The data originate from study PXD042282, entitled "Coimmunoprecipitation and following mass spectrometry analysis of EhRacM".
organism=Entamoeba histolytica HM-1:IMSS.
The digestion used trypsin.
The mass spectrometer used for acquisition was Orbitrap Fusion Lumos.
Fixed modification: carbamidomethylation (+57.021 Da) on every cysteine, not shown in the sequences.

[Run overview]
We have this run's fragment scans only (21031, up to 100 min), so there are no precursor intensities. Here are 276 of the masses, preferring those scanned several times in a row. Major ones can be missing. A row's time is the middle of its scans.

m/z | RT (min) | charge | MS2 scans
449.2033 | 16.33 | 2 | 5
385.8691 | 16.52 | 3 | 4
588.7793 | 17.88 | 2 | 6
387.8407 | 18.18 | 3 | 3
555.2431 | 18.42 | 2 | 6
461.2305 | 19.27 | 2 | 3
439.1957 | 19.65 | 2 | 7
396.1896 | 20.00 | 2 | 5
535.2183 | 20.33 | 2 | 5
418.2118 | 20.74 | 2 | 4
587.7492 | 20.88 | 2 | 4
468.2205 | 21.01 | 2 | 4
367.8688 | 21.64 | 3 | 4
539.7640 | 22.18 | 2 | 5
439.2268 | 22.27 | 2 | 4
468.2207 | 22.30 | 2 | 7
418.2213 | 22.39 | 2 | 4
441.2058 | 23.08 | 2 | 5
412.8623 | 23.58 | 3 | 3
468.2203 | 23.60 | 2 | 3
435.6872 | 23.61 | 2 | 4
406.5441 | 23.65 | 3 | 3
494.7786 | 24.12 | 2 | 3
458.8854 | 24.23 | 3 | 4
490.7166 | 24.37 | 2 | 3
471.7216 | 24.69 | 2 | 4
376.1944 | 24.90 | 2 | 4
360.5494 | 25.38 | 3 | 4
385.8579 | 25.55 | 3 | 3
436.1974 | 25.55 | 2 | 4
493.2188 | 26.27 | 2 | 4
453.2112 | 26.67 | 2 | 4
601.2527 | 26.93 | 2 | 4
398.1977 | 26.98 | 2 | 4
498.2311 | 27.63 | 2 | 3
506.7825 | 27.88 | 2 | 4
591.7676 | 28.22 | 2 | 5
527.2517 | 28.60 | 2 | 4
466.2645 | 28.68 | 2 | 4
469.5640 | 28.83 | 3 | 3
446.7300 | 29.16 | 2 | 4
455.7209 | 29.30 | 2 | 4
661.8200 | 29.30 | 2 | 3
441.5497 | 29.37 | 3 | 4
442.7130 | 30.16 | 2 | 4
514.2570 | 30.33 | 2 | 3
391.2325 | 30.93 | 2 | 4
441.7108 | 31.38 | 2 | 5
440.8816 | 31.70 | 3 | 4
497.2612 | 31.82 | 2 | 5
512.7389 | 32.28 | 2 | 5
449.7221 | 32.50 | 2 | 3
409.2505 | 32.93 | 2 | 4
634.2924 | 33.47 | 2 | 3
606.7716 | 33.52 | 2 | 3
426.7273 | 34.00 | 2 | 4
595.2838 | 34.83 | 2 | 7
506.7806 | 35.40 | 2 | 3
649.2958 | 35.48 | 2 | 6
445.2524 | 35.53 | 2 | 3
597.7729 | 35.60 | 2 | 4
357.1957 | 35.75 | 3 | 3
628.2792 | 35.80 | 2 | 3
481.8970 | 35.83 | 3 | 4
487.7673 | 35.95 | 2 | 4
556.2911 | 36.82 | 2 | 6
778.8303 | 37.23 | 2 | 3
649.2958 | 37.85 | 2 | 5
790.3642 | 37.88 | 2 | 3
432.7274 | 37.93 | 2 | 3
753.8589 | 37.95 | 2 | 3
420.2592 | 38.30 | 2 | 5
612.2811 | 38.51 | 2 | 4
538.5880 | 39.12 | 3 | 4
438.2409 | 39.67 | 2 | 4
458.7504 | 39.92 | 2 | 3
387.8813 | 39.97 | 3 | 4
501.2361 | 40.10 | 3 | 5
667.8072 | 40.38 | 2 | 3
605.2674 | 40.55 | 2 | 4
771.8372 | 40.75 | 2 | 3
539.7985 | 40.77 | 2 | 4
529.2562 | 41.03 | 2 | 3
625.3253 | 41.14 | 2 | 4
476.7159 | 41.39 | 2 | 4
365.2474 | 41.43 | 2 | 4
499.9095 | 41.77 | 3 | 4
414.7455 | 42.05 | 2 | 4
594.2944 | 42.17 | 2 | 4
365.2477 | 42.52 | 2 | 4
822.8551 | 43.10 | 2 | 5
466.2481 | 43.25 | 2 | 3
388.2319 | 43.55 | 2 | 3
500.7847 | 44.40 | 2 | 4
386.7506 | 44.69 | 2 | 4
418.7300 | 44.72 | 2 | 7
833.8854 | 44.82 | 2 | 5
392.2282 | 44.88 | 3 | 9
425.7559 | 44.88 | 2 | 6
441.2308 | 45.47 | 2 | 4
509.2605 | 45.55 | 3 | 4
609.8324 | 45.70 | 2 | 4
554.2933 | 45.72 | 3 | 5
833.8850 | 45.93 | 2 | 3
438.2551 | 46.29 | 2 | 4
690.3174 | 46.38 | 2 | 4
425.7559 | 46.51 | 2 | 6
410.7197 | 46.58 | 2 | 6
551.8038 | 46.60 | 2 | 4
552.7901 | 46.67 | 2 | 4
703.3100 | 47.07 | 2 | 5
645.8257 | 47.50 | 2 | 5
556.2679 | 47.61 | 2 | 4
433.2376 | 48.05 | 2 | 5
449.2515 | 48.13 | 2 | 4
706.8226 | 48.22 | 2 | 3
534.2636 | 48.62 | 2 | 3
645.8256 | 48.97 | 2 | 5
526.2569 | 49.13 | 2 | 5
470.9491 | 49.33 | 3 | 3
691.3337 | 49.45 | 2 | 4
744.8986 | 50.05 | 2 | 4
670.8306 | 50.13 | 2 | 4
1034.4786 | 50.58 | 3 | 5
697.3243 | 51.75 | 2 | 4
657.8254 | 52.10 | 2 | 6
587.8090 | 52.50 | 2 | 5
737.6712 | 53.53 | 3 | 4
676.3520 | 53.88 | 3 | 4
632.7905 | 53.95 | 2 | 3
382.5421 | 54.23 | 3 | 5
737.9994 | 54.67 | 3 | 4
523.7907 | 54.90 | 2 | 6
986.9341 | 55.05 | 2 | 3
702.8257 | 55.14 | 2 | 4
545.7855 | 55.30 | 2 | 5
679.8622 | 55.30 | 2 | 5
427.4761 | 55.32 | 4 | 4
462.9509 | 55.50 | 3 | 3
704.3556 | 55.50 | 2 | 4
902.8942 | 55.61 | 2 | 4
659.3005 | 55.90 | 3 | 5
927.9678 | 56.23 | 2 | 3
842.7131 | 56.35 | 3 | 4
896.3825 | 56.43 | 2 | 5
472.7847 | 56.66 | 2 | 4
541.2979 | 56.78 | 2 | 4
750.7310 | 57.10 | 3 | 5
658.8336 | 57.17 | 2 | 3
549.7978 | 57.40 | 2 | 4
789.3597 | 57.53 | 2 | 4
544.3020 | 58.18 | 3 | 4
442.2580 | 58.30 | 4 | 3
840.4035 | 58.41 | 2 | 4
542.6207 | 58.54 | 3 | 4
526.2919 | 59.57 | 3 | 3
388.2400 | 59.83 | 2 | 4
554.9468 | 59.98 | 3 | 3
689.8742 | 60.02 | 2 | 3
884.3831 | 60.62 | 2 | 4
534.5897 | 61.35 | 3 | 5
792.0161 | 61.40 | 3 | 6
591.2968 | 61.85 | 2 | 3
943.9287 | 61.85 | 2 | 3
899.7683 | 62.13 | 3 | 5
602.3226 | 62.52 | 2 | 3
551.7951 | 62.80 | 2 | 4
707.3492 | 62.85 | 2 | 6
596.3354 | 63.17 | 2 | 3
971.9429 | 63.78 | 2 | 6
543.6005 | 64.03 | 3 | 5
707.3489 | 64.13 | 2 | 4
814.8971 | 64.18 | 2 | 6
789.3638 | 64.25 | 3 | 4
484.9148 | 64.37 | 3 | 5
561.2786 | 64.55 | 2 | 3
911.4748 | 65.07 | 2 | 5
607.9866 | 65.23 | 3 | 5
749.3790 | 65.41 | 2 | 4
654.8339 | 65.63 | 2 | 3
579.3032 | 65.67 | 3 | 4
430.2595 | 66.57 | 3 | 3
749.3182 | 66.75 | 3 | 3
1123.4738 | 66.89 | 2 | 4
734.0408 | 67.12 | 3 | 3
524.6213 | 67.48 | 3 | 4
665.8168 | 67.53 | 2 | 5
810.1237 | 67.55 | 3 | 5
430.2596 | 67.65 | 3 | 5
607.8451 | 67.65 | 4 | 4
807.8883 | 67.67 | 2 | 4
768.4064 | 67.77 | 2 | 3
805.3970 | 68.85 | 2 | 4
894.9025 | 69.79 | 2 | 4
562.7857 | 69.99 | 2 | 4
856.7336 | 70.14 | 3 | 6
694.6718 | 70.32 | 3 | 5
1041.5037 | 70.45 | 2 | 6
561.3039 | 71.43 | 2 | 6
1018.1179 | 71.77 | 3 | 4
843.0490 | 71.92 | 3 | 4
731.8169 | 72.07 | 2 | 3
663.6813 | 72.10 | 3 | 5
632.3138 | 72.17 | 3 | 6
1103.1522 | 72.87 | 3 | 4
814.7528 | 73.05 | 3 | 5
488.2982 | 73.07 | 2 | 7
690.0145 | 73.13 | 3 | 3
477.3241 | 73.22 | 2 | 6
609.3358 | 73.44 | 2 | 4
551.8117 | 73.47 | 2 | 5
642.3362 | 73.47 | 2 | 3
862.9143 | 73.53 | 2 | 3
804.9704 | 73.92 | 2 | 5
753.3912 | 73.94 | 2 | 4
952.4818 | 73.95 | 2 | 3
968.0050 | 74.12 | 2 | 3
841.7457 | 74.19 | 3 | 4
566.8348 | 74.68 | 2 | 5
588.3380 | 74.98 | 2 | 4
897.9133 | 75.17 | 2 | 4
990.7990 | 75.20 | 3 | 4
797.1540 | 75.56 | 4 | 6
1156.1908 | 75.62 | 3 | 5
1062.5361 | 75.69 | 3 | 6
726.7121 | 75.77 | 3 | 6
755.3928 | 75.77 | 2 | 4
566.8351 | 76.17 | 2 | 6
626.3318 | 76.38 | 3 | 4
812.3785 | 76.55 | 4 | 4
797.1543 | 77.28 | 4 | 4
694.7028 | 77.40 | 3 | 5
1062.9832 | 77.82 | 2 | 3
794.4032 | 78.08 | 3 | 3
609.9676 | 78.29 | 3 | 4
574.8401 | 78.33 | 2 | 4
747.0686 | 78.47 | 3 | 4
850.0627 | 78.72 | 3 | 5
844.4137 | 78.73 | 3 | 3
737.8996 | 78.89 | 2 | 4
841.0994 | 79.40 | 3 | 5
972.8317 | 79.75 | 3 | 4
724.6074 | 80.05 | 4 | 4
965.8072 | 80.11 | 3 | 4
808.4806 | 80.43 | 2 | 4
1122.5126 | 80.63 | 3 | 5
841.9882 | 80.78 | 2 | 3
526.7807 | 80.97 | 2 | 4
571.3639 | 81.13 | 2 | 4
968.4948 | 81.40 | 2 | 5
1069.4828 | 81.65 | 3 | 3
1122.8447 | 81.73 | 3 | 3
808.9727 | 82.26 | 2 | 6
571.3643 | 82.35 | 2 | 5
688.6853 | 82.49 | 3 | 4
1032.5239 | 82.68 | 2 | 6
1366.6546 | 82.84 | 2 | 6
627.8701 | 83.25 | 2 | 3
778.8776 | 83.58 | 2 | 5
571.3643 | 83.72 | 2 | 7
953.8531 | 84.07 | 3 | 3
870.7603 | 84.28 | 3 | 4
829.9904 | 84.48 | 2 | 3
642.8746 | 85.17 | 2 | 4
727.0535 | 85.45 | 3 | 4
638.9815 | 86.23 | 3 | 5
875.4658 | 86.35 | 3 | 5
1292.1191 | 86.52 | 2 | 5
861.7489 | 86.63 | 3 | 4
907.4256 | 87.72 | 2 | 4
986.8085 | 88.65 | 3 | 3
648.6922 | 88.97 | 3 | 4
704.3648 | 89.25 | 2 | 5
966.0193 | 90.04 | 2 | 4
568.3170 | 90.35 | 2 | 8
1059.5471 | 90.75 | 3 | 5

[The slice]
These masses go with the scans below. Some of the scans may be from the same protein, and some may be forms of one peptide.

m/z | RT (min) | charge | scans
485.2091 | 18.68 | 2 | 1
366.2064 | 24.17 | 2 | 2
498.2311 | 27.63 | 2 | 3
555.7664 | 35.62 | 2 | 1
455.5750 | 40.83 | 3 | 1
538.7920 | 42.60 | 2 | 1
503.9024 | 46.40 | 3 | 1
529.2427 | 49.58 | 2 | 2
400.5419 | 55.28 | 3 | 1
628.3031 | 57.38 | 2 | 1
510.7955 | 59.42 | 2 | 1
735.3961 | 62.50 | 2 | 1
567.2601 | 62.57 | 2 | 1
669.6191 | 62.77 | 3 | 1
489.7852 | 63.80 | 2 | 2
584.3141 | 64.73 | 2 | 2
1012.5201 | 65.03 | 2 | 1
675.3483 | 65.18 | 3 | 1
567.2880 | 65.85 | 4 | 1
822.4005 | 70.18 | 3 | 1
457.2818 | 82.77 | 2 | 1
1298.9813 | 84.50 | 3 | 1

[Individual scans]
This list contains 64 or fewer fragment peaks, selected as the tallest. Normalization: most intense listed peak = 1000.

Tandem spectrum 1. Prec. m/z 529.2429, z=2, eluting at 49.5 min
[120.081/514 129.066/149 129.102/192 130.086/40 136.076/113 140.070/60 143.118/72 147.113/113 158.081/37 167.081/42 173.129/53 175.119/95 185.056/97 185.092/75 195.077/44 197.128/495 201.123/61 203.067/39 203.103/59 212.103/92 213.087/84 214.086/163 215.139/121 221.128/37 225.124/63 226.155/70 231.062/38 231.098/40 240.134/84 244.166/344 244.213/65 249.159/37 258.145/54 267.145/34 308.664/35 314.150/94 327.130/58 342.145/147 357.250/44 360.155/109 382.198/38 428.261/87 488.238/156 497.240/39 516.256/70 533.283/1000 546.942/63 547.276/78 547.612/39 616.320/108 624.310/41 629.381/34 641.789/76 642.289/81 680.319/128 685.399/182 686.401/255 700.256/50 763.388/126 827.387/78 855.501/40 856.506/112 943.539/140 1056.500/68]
What each peak is: Imm-F 120.081, y1 175.119, a2 203.103, b2-H2O 213.087, b2 231.098, y4^2 267.145, b3-H2O 360.155, precursor-CH4SO^2 497.240, y4-NH3 516.256, y4 533.283, y5-CH4SO 616.320, y5 680.319, y6-CH4SO 763.388, y6 827.387
Call: ETFM[Oxidation]PNFR
Certainty: confident, 99%
Probable second peptide in the scan: ISGIGTVPVGR/2 at m/z 528.31, with b2 201.123, b3 258.145, y4 428.261, y7 685.399, y9 855.501

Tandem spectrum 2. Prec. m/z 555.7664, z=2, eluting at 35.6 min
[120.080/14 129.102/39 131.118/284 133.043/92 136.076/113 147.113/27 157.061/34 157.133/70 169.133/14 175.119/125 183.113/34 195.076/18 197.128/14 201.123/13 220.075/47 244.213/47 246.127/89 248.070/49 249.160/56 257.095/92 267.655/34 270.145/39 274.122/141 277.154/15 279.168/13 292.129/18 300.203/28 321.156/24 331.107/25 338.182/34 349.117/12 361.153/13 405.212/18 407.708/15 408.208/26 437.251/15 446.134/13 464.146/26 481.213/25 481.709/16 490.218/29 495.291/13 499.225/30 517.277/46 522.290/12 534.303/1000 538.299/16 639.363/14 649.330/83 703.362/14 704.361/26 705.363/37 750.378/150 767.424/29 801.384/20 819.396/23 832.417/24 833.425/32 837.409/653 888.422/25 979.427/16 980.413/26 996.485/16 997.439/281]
What each peak is: Imm-C(cam) 133.043, Imm-Y 136.076, internal PV-CO 169.133, y1 175.119, internal PV 197.128, internal CS-CO 220.075, a2 246.127, internal CS 248.070, y4^2 267.655, b2 274.122, y2-NH3 321.156, internal CST-H2O 331.107, y2 338.182, internal CST 349.117, b3 361.153, y3 437.251, internal CSTD 464.146, y8-H2O^2 490.218, y8^2 499.225, y4-NH3 517.277, y4 534.303, y5 649.330, y6 750.378, y7-H2O 819.396, y7 837.409, y8-H2O 979.427, y8-NH3 980.413, y8 997.439
Call: ICSTDPVYR
Certainty: confident, 99%

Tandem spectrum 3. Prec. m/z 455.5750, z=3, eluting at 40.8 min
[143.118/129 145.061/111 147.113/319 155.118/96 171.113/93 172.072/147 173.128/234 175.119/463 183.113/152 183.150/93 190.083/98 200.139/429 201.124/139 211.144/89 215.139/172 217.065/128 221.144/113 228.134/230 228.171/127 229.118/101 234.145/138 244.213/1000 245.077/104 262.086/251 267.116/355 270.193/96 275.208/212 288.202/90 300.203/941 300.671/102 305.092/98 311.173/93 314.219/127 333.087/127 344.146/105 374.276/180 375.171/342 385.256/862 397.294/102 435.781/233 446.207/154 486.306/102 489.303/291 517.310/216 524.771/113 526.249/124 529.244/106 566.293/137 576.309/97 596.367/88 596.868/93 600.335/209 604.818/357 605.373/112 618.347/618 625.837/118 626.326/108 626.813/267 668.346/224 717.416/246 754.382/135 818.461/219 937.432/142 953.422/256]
What each peak is: y1 147.113, b2 262.086, y2 275.208, y5-H2O^2 300.671, b3-CH4SO 311.173, internal VED 344.146, y3 374.276, b3 375.171, b4 446.207, y4 489.303, b5-H2O 529.244, y5-H2O 600.335, y5 618.347, y6 717.416, y7 818.461
Call: M[Oxidation]NIATTVEDVKK
Certainty: confident, 99%

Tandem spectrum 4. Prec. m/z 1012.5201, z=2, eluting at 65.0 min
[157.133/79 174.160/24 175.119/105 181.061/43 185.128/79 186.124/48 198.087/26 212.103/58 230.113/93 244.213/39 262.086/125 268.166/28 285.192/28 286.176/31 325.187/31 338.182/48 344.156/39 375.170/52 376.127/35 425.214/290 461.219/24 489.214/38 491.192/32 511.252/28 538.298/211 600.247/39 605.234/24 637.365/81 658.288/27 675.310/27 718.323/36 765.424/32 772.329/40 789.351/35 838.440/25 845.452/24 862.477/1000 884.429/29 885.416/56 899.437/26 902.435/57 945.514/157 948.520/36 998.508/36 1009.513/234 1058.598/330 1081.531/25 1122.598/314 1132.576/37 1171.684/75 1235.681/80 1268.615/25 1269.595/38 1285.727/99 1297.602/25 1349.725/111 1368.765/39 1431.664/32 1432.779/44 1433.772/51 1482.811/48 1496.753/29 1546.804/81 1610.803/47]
What each peak is: a2 157.133, y1 175.119, b2 185.128, internal TQ-H2O 212.103, internal TQ 230.113, internal NM[Oxidation] 262.086, b3-H2O 268.166, b3 286.176, internal PQV 325.187, y2 338.182, internal TQN 344.156, internal M[Oxidation]NI 375.170, internal NM[Oxidation]N 376.127, y3 425.214, internal NM[Oxidation]NI 489.214, internal TQNM[Oxidation] 491.192, b5-NH3 511.252, y4 538.298, y5 637.365, b6-NH3 658.288, b6 675.310, y6 765.424, b7-NH3 772.329, b7 789.351, b8-CH4SO 838.440, y7-NH3 845.452, y7 862.477, b8-H2O 884.429, b8-NH3 885.416, b8 902.435, y8-CH4SO 945.514, y8 1009.513, y9-CH4SO 1058.598, y9 1122.598, y10-CH4SO 1171.684, y10 1235.681, y11-CH4SO 1285.727, y11 1349.725, y12 1496.753, y13-CH4SO 1546.804, y13 1610.803
Call: ALTQNM[Oxidation]NILM[Oxidation]PQVISYR
Certainty: confident, 99%

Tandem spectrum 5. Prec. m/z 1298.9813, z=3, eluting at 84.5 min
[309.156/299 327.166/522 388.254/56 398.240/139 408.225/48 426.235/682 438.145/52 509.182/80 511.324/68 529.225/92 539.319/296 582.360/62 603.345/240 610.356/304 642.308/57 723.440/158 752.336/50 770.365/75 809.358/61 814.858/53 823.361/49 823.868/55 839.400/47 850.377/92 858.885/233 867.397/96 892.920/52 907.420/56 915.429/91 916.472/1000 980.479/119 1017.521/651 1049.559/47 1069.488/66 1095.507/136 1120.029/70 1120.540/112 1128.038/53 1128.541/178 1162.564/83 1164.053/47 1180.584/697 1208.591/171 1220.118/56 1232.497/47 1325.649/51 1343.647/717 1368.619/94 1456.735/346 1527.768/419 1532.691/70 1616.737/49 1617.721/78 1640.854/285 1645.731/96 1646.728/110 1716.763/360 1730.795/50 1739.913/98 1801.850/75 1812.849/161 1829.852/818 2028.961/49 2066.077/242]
What each peak is: internal PTQ-H2O 309.156, internal PTQ 327.166, y3 388.254, internal PTQV 426.235, internal CYN 438.145, internal CYNA 509.182, internal PTDSQ 529.225, internal PTQVI 539.319, y5 603.345, internal PTQVIA 610.356, internal PTDSQL 642.308, b14-NH3^2 814.858, b14^2 823.361, b14^2 M+1 823.868, a8 839.400, b8-NH3 850.377, b15^2 858.885, b8 867.397, b16^2 915.429, y8 916.472, b9 980.479, y9 1017.521, b10 1095.507, b20^2 1128.038, y10-H2O 1162.564, y10 1180.584, b11 1208.591, y11 1343.647, b12 1368.619, y12 1456.735, y13 1527.768, a14 1617.721, y14 1640.854, b14 1645.731, b14 M+1 1646.728, b15 1716.763, y15 1739.913, a16 1801.850, b16 1829.852, y18 2066.077
Call: VNSLDNSHIDLCYNALPTQVIALYYTPTDSQLQK
Certainty: confident, 99%

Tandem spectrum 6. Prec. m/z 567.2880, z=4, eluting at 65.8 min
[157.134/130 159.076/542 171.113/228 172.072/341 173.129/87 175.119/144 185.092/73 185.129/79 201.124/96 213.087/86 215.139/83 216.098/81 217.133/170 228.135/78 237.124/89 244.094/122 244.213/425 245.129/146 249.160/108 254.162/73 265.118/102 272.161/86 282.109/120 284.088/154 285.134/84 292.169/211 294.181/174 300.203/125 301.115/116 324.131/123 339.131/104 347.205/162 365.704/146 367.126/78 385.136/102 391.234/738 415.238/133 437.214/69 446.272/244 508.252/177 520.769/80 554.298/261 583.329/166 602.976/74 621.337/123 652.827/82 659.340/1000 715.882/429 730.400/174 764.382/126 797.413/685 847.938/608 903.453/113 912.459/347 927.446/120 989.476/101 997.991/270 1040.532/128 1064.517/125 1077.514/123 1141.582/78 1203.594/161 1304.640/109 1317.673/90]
What each peak is: b2 159.076, internal GL 171.113, internal GN 172.072, internal NE-CO 216.098, internal PF-CO 217.133, internal GLG 228.135, internal TY-CO 237.124, internal NE 244.094, internal PF 245.129, internal PR 254.162, internal TY 265.118, b3 272.161, internal FH 285.134, y2 294.181, internal GNE 301.115, y3 391.234, y4 554.298, y10^2 659.340, y11^2 715.882, internal PRPFHE 764.382, y12^2 797.413, y13^2 847.938, y14-H2O^2 903.453, y14^2 912.459, y16-NH3^2 989.476, y16^2 997.991, y8 1064.517, y9-NH3 1203.594, y10 1317.673
Call: TGLGNETYLPRPFHEYPFK
Certainty: confident, 99%

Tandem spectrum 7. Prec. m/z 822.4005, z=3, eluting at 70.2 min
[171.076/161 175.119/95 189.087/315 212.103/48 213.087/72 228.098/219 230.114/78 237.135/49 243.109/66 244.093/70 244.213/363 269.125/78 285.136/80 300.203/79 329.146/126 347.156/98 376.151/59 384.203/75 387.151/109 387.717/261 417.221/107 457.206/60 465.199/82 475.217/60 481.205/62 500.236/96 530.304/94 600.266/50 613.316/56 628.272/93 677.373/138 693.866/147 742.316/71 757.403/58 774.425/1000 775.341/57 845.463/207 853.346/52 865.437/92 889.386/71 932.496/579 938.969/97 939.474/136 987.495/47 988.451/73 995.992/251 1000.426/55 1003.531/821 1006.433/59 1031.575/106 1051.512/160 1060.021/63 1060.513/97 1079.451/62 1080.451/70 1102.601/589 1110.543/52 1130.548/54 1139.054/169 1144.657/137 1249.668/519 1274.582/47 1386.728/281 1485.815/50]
What each peak is: b2-H2O 171.076, y1 175.119, b2 189.087, internal TQ-H2O 212.103, b3-H2O 228.098, internal TQ 230.114, internal VH 237.135, internal QN 243.109, internal HF 285.136, b4-H2O 329.146, b4 347.156, internal VHF 384.203, y6^2 387.717, y3 417.221, b5-H2O 457.206, b5 475.217, internal DEVH 481.205, y4 530.304, y5 677.373, y12^2 693.866, y6-NH3 757.403, y6 774.425, y7 845.463, y15^2 865.437, y8 932.496, y16^2 938.969, y16^2 M+1 939.474, y17^2 995.992, y9 1003.531, y18-NH3^2 1051.512, y18^2 1060.021, y18^2 M+1 1060.513, y10 1102.601, y19^2 1110.543, y20-NH3^2 1130.548, y20^2 1139.054, y11 1249.668, y12 1386.728
Call: STGTQNFDEVHFVASAPFINQR
Certainty: confident, 99%

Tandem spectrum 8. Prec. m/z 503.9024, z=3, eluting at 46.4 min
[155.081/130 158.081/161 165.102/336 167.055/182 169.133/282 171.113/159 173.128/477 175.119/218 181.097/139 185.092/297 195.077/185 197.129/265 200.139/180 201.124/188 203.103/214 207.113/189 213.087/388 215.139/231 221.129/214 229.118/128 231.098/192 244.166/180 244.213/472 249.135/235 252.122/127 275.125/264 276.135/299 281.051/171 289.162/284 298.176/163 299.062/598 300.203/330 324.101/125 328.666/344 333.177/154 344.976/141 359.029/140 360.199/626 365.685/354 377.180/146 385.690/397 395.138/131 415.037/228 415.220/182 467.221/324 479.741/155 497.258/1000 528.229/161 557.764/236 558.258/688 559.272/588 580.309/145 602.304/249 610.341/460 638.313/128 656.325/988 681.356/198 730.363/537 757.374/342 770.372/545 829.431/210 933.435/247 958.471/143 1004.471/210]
What each peak is: y1 175.119, a2 203.103, b2-H2O 213.087, b2 231.098, y5^2 249.135, y3 289.162, y4 360.199, y7-NH3^2 377.180, y7^2 385.690, internal AYC 395.138, y8^2 467.221, y5 497.258, y10-NH3^2 558.258, y6 610.341, y7 770.372, y8 933.435, y9 1004.471
Call: ETFQAYCIHAGGR
Certainty: confident, 99%
Probable second peptide in the scan: HHIDVQVETPVTPPEGEK/4 at m/z 503.76, with b2 275.125, y3 333.177, y5 559.272, b5 602.304, y6 656.325, b6 730.363, y7 757.374, b7 829.431, b8 958.471

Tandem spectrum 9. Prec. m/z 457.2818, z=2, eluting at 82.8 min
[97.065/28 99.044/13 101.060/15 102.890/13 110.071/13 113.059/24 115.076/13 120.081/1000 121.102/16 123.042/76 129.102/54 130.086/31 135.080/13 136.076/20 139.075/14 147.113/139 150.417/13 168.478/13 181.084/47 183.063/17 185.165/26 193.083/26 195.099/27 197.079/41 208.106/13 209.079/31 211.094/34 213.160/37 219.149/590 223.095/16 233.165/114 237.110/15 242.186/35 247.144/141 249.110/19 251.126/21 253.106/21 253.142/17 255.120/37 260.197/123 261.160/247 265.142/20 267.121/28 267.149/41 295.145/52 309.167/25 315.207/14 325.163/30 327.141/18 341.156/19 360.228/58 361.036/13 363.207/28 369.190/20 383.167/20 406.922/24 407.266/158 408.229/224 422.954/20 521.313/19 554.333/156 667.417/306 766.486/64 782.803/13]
What each peak is: Imm-F 120.081, y1-H2O 129.102, y1-NH3 130.086, y1 147.113, internal VI-CO 185.165, internal VI 213.160, a2 219.149, internal IF-CO 233.165, y2-H2O 242.186, b2 247.144, y2 260.197, internal IF 261.160, internal FF-CO 267.149, internal FF 295.145, b3 360.228, y3 407.266, internal IFF 408.229, internal IFFI 521.313, y4 554.333, y5 667.417, y6 766.486
Call: FVIFFIK
Certainty: confident, 99%

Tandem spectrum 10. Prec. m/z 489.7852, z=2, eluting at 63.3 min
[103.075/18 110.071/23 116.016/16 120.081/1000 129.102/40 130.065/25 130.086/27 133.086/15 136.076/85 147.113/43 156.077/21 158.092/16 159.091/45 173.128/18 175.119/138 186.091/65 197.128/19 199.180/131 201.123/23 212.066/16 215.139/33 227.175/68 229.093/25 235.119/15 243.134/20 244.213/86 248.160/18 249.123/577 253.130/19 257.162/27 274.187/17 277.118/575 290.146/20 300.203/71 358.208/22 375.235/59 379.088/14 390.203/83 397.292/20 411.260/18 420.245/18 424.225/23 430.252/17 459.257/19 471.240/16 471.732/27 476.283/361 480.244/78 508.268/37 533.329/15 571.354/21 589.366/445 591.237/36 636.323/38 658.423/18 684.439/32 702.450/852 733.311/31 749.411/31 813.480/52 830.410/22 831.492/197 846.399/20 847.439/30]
What each peak is: Imm-F 120.081, y1-NH3 158.092, internal TV-CO 173.128, y1 175.119, internal LT-H2O 197.128, internal LL-CO 199.180, internal TV 201.123, internal LT 215.139, internal LL 227.175, internal EL 243.134, a2 249.123, y2-NH3 257.162, y2 274.187, b2 277.118, y3-NH3 358.208, y3 375.235, b3 390.203, y4-NH3 459.257, y4 476.283, y5-H2O 571.354, y5 589.366, y6-H2O 684.439, y6 702.450, y7-H2O 813.480, y7 831.492
Call: FELLTTVR
Certainty: confident, 99%

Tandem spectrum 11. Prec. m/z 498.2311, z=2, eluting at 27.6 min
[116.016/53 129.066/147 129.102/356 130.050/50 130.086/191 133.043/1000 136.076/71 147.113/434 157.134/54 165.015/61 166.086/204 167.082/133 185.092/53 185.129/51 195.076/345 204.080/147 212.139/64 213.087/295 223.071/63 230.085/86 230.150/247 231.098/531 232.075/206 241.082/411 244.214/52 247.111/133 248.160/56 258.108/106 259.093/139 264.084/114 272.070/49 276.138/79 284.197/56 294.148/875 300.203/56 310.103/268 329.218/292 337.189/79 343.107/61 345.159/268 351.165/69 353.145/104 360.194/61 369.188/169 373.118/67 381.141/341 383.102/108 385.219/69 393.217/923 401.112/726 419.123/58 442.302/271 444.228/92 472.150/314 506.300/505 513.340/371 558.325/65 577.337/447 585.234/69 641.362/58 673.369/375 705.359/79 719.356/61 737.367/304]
What each peak is: y1-H2O 129.102, y1-NH3 130.086, Imm-C(cam) 133.043, y1 147.113, internal AI-CO 157.134, internal AI 185.129, internal CA-CO 204.080, y2-CH4SO 230.150, a2 231.098, internal CA 232.075, b2-H2O 241.082, internal VM[Oxidation] 247.111, b2 259.093, y2-H2O 276.138, internal AIV 284.197, y2 294.148, y3-CH4SO 329.218, y6-CH4SO^2 337.189, internal CAI 345.159, internal IVM[Oxidation] 360.194, y6^2 369.188, y3 393.217, b3-H2O 401.112, b3 419.123, y4-CH4SO 442.302, internal CAIV 444.228, b4-H2O 472.150, y4 506.300, y5-CH4SO 513.340, y5 577.337, b5-H2O 585.234, y6-CH4SO 673.369, y6 737.367
Call: EECAIVM[Oxidation]K
Certainty: confident, 99%

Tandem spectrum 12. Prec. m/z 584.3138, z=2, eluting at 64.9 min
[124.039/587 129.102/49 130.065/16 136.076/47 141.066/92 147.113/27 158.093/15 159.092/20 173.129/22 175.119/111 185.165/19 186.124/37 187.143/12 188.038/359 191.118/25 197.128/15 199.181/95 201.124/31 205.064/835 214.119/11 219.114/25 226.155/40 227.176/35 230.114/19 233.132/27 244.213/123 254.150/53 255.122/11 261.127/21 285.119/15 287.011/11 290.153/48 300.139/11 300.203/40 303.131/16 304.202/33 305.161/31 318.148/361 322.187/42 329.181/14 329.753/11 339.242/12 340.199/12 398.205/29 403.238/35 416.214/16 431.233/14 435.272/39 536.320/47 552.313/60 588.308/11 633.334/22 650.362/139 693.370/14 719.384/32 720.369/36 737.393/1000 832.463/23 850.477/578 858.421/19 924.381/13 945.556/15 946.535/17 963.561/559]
What each peak is: b2-CH4SO 141.066, y1-NH3 158.093, internal IS-CO 173.129, y1 175.119, internal LI-CO 199.181, internal IS 201.124, b2 205.064, internal LI 227.176, internal M[Oxidation]L-CO 233.132, b3-CH4SO 254.150, internal M[Oxidation]L 261.127, internal SNT-H2O 285.119, a3 290.153, b3-H2O 300.139, internal SNT 303.131, y2-NH3 305.161, b3 318.148, y2 322.187, internal NTL 329.181, a4 403.238, internal ISNT 416.214, b4 431.233, y3 435.272, y4 536.320, precursor-CH4SO^2 552.313, y5-NH3 633.334, y5 650.362, y6-H2O 719.384, y6-NH3 720.369, y6 737.393, y7-H2O 832.463, y7 850.477, y8-H2O 945.556, y8-NH3 946.535, y8 963.561
Call: GM[Oxidation]LISNTLFR
Certainty: confident, 99%

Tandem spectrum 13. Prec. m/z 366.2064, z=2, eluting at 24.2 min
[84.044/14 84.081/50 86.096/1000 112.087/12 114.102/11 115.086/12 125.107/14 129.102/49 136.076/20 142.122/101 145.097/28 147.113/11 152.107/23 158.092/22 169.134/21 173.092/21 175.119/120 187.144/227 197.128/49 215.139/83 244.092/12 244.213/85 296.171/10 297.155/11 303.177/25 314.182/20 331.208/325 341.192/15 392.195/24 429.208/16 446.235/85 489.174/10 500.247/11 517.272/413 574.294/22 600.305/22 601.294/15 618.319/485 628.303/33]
What each peak is: Imm-L/I 86.096, Imm-R-NH3 112.087, internal TA-CO 145.097, y1-NH3 158.092, internal TA 173.092, y1 175.119, a2 187.144, b2-H2O 197.128, b2 215.139, internal ADG 244.092, y3-NH3 314.182, y3 331.208, y4-NH3 429.208, y4 446.235, y5-NH3 500.247, y5 517.272, y6-H2O 600.305, y6-NH3 601.294, y6 618.319
Call: ITADGVR
Certainty: confident, 99%

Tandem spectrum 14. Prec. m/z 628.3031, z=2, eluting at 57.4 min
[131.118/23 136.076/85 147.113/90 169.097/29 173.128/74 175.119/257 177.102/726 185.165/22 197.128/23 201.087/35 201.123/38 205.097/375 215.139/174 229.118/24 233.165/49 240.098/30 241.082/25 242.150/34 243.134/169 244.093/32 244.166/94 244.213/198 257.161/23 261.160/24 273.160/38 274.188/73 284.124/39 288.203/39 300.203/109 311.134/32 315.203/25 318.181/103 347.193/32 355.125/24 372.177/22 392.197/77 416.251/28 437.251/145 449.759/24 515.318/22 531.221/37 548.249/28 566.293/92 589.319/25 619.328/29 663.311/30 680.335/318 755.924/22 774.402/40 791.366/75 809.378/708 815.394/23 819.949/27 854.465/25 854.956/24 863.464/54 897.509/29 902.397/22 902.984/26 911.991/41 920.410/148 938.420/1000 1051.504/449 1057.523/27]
What each peak is: Imm-Y 136.076, y1 175.119, a2 177.102, b2 205.097, internal LE-CO 215.139, internal FL-CO 233.165, internal LE 243.134, internal EN 244.093, y2-NH3 257.161, internal FL 261.160, y2 274.188, b3 318.181, internal LEE 372.177, y3 437.251, y4 566.293, y5-NH3 663.311, y5 680.335, y6-H2O 791.366, y6 809.378, y7-H2O 920.410, y7 938.420, y8 1051.504
Call: GFLEENEYVR
Certainty: confident, 99%
Probable second peptide in the scan: QQAVKPSTEAVKVEIPADVVTAPK/4 at m/z 627.10, with y1 147.113, y2 244.166, y3 315.203, y4 416.251, y5 515.318, y9 897.509

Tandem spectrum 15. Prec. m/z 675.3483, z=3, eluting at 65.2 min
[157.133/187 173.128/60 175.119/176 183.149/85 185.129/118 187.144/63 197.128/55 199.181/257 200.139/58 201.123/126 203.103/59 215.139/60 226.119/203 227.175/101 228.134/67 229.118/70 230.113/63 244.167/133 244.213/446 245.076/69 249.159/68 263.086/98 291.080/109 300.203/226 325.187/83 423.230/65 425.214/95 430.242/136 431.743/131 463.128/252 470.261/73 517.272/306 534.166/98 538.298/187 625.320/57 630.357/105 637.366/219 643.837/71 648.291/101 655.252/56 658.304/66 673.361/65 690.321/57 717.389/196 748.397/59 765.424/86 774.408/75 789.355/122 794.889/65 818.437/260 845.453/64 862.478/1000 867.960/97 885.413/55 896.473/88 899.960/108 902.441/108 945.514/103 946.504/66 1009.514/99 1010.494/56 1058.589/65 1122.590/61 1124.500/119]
Same neutral mass as scan 4, at another charge and at about the same time. The peaks in common include that scan's y1, y3, y4, y5, y6, y7, y8 and y9.
What each peak is: a2 157.133, y1 175.119, b2 185.129, internal PQV 325.187, y7-NH3^2 423.230, y3 425.214, y7^2 431.743, y4 538.298, y5 637.366, y6-NH3 748.397, y6 765.424, b7 789.355, y7-NH3 845.453, y7 862.478, b8-NH3 885.413, b8 902.441, y8-CH4SO 945.514, y8 1009.514, y9 1122.590
Call: ALTQNM[Oxidation]NILM[Oxidation]PQVISYR
Certainty: confident, 99%

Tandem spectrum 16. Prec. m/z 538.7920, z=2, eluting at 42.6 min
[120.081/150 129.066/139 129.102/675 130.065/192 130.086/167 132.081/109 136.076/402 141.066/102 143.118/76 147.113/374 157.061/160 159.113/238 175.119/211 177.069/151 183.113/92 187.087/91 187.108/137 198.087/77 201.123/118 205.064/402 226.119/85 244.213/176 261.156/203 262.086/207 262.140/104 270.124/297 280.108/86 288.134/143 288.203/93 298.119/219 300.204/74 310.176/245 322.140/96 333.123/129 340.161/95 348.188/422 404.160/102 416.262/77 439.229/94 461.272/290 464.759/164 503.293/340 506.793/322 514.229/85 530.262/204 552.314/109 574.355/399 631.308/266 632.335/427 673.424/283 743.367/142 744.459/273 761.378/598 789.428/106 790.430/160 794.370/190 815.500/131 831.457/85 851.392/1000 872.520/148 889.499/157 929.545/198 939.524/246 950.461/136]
What each peak is: y1-H2O 129.102, y1-NH3 130.086, b2-CH4SO 141.066, y1 147.113, a2 177.069, b3-CH4SO 198.087, b2 205.064, y2 261.156, b3 262.086, b4 333.123, b5-CH4SO 340.161, y3 348.188, b5 404.160, b6-CH4SO 439.229, y4 461.272, precursor-CH4SO^2 506.793, b7-CH4SO 552.314, y5 574.355, y6 673.424, y7 744.459, y8 815.500, y9 872.520, y10 929.545
Call: M[Oxidation]GGAAVLLSNK
Certainty: confident, 99%
Probable second peptide in the scan: GAVGYTGYYK/2 at m/z 539.76, with b2 129.066, y2 310.176, y4 530.262, y5 631.308, y6 794.370, y7 851.392, y8 950.461

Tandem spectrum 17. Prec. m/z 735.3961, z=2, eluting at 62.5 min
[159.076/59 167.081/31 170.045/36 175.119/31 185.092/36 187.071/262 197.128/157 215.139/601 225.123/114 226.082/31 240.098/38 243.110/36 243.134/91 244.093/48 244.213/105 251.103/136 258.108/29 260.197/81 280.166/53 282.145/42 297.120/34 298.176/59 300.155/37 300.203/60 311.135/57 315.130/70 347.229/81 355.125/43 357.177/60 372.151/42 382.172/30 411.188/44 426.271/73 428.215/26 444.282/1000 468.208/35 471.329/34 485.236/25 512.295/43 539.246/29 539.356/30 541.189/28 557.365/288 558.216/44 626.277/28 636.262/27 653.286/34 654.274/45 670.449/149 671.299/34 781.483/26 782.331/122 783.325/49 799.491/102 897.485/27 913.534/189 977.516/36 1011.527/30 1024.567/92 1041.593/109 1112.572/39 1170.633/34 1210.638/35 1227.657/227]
What each peak is: internal GE-CO 159.076, internal PS-H2O 167.081, internal PS 185.092, internal GE 187.071, a2 215.139, b2-H2O 225.123, internal NE-H2O 226.082, internal EQ-H2O 240.098, internal QN 243.110, b2 243.134, internal NE 244.093, internal EQ 258.108, y2 260.197, internal LPS-H2O 280.166, b3-H2O 282.145, internal GEQ-H2O 297.120, internal LPS 298.176, b3 300.155, internal GEQ 315.130, y3 347.229, internal NEI 357.177, internal EQN 372.151, b4-H2O 411.188, y4-H2O 426.271, internal IGEQ 428.215, y4 444.282, internal QNEI 485.236, y9-H2O^2 512.295, b5-H2O 539.246, y5-H2O 539.356, y5 557.365, b6-H2O 653.286, b6-NH3 654.274, y6 670.449, b6 671.299, y7-H2O 781.483, b7-H2O 782.331, y7 799.491, y8 913.534, y9-NH3 1024.567, y9 1041.593, y10 1170.633, y11-NH3 1210.638, y11 1227.657
Call: EIGEQNEILPSLK
Certainty: confident, 99%

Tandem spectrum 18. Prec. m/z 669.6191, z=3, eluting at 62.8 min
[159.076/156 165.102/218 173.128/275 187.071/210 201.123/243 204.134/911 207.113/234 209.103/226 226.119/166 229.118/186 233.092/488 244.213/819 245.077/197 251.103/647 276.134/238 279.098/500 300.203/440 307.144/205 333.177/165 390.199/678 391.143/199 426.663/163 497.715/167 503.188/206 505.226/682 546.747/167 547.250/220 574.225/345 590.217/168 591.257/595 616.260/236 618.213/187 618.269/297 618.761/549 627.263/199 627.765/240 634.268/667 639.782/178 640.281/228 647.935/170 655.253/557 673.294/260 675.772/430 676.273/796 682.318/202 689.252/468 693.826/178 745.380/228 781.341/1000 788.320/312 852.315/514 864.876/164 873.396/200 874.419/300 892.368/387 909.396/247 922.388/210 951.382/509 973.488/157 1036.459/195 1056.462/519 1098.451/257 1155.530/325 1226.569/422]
What each peak is: internal GE-CO 159.076, internal GE 187.071, y2 204.134, internal HA 209.103, internal ED 245.077, a2 251.103, internal FQ 276.134, b2 279.098, y3 333.177, y4 390.199, b6^2 391.143, b7^2 426.663, internal DSYH 503.188, y5 505.226, y6-H2O 616.260, y6 634.268, y12^2 682.318, y7 781.341, b7 852.315, y15^2 864.876, y8-NH3 892.368, y8 909.396, y16^2 922.388, b8 951.382, y9 1056.462, b9 1098.451, y10 1155.530, y11 1226.569
Call: YDDSYHAVFQFEDGEGK
Certainty: confident, 99%
Probable second peptide in the scan: KGEETVTEVYYDVYADK/3 at m/z 670.32, with y7 873.396, b8 874.419, b9 973.488, y8 1036.459

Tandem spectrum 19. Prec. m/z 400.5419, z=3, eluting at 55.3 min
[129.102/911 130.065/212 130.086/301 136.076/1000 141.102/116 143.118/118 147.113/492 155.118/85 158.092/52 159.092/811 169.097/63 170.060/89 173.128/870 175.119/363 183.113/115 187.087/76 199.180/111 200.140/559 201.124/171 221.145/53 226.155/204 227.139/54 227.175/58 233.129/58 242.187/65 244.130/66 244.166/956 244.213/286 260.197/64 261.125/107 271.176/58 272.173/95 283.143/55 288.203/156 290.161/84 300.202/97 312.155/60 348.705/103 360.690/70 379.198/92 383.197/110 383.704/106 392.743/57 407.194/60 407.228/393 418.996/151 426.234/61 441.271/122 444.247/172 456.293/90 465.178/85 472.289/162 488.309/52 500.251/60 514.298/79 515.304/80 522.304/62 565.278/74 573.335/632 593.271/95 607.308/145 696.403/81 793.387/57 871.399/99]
What each peak is: y1-H2O 129.102, y1-NH3 130.086, Imm-Y 136.076, y1 147.113, Imm-W 159.092, a2 173.128, b2-H2O 183.113, b2 201.124, y2-H2O 226.155, y2-NH3 227.139, internal YP-CO 233.129, internal LK 242.187, internal KD 244.130, y2 244.166, internal YP 261.125, internal KDY 407.194, y3 407.228, b4-H2O 426.234, b4 444.247, internal DYW 465.178, y7^2 500.251, internal KDYW 593.271, b5 607.308, b6 793.387, y6 871.399
Call: SLKDYWYPK
Certainty: confident, 99%

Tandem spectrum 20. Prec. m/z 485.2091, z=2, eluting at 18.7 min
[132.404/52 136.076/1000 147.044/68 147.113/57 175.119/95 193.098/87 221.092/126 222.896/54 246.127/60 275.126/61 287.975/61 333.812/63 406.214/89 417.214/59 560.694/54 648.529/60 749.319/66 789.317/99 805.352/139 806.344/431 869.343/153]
What each peak is: Imm-Y 136.076, y1 147.113, a2 193.098, b2 221.092, y3 406.214, y6 749.319, y7-NH3 789.317, y7 806.344
Call: YGNDNCVK
Certainty: confident, 98%

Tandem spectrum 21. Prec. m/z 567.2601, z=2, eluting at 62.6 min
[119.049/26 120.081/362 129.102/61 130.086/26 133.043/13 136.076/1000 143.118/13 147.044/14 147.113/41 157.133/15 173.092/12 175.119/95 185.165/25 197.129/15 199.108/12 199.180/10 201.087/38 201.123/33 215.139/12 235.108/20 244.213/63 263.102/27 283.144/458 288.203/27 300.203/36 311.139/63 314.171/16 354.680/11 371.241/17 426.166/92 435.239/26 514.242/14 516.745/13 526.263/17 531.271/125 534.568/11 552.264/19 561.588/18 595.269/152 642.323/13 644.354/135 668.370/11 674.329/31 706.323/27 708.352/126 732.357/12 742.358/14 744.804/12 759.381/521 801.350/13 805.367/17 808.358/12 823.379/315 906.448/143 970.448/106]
What each peak is: Imm-F 120.081, Imm-C(cam) 133.043, Imm-Y 136.076, y1 175.119, internal FD-CO 235.108, internal FD 263.102, a2 283.144, y2 288.203, b2 311.139, y5^2 354.680, y3-CH4SO 371.241, b3 426.166, y3 435.239, y4-CH4SO 531.271, y4 595.269, y5-CH4SO 644.354, y5 708.352, y6-CH4SO 759.381, y6-H2O 805.367, y6 823.379, y7-CH4SO 906.448, y7 970.448
Call: YFDICM[Oxidation]IR
Certainty: confident, 99%

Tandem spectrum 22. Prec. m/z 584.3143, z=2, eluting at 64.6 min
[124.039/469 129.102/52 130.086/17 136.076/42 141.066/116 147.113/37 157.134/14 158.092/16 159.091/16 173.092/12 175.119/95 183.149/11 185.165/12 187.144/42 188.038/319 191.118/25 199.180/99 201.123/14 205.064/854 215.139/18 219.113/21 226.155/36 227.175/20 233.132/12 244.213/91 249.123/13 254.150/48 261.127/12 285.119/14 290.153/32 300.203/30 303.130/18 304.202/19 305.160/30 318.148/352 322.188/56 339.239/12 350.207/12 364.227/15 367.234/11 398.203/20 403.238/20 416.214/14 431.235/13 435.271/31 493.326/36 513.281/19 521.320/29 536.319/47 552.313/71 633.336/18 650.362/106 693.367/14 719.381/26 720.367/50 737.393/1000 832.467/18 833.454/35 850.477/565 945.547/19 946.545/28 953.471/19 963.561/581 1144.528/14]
Same precursor as scan 12 and at about the same time. Shared peaks include that scan's y1, y2, y3, y4, y5, y6, y7 and y8.
What each peak is: b2-CH4SO 141.066, y1-NH3 158.092, y1 175.119, internal TL-CO 187.144, internal LI-CO 199.180, internal IS 201.123, b2 205.064, internal TL 215.139, internal LI 227.175, internal M[Oxidation]L-CO 233.132, b3-CH4SO 254.150, internal M[Oxidation]L 261.127, internal SNT-H2O 285.119, a3 290.153, internal SNT 303.130, y2-NH3 305.160, b3 318.148, y2 322.188, b4-CH4SO 367.234, a4 403.238, internal ISNT 416.214, b4 431.235, y3 435.271, y4 536.319, precursor-CH4SO^2 552.313, y5-NH3 633.336, y5 650.362, y6-H2O 719.381, y6-NH3 720.367, y6 737.393, y7-H2O 832.467, y7-NH3 833.454, y7 850.477, y8-H2O 945.547, y8 963.561
Call: GM[Oxidation]LISNTLFR
Certainty: confident, 99%

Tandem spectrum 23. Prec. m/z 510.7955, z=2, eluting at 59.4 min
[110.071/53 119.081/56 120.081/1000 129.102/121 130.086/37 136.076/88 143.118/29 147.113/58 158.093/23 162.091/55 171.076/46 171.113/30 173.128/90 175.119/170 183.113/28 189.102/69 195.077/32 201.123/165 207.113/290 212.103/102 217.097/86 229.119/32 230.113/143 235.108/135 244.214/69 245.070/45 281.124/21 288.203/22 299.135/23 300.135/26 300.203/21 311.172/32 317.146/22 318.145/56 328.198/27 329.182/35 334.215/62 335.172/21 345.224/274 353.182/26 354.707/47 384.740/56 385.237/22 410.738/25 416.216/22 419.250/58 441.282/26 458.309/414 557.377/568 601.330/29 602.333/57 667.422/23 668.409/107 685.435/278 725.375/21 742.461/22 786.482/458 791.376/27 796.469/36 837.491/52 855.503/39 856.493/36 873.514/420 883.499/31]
What each peak is: Imm-F 120.081, internal LG-CO 143.118, y1-NH3 158.093, internal LG 171.113, y1 175.119, a2 207.113, internal TQ-H2O 212.103, b2-H2O 217.097, internal TQ 230.113, b2 235.108, y2 288.203, internal STQ-H2O 299.135, internal TQV-H2O 311.172, internal STQ 317.146, b3-H2O 318.145, y3-NH3 328.198, internal TQV 329.182, y3 345.224, y7-H2O^2 384.740, internal STQV 416.216, y4-NH3 441.282, y4 458.309, y5 557.377, y6-NH3 668.409, y6 685.435, y7 786.482, y8-H2O 855.503, y8-NH3 856.493, y8 873.514
Call: FSTQVLGIR
Certainty: confident, 99%

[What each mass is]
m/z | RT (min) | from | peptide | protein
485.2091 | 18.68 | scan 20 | YGNDNCVK | Papain family cysteine protease domain containing protein (C4LYT1)
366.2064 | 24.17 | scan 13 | ITADGVR | 3-ketoacyl-CoA synthase (C4M2E3)
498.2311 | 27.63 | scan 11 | EECAIVM[Oxidation]K | 3-ketoacyl-CoA synthase (C4M2E3)
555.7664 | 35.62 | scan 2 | ICSTDPVYR | Papain family cysteine protease domain containing protein (C4LYT1)
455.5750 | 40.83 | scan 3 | M[Oxidation]NIATTVEDVKK | Papain family cysteine protease domain containing protein (C4LYT1)
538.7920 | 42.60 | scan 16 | M[Oxidation]GGAAVLLSNK | 3-ketoacyl-CoA synthase (C4M2E3)
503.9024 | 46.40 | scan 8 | ETFQAYCIHAGGR | 3-ketoacyl-CoA synthase (C4M2E3)
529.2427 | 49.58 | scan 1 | ETFM[Oxidation]PNFR | 3-ketoacyl-CoA synthase (C4M2E3)
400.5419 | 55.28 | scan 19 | SLKDYWYPK | 3-ketoacyl-CoA synthase (C4M2E3)
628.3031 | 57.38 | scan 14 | GFLEENEYVR | Papain family cysteine protease domain containing protein (C4LYT1)
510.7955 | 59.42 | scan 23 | FSTQVLGIR | Papain family cysteine protease domain containing protein (C4LYT1)
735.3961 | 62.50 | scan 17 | EIGEQNEILPSLK | 3-ketoacyl-CoA synthase (C4M2E3)
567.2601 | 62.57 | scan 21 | YFDICM[Oxidation]IR | Papain family cysteine protease domain containing protein (C4LYT1)
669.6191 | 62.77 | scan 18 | YDDSYHAVFQFEDGEGK | 3-ketoacyl-CoA synthase (C4M2E3)
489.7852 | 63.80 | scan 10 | FELLTTVR | 3-ketoacyl-CoA synthase (C4M2E3)
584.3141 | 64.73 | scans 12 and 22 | GM[Oxidation]LISNTLFR | 3-ketoacyl-CoA synthase (C4M2E3)
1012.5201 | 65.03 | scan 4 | ALTQNM[Oxidation]NILM[Oxidation]PQVISYR | 3-ketoacyl-CoA synthase (C4M2E3)
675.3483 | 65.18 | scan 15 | ALTQNM[Oxidation]NILM[Oxidation]PQVISYR | 3-ketoacyl-CoA synthase (C4M2E3)
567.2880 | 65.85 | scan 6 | TGLGNETYLPRPFHEYPFK | 3-ketoacyl-CoA synthase (C4M2E3)
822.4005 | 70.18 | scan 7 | STGTQNFDEVHFVASAPFINQR | Papain family cysteine protease domain containing protein (C4LYT1)
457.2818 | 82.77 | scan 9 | FVIFFIK | 3-ketoacyl-CoA synthase (C4M2E3)
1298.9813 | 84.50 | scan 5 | VNSLDNSHIDLCYNALPTQVIALYYTPTDSQLQK | Papain family cysteine protease domain containing protein (C4LYT1)

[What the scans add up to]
- Scans 1, 4, 6, 8, 9, 10, 11, 12, 13, 15, 16, 17, 18, 19 and 22: 13 peptides of 3-ketoacyl-CoA synthase (EHI_158240, C4M2E3). These scans cover residues 10-31, 127-133, 157-175, 183-190, 289-309, 318-325, 331-347, 363-379, 384-390 and 400-420 of its 495 residues.
- Scans 2, 3, 5, 7, 14, 20, 21 and 23: 8 peptides of Papain family cysteine protease domain containing protein (EHI_010340, C4LYT1). These scans cover residues 114-132, 211-222, 268-275, 407-415, 432-473 and 532-553 of its 554 residues.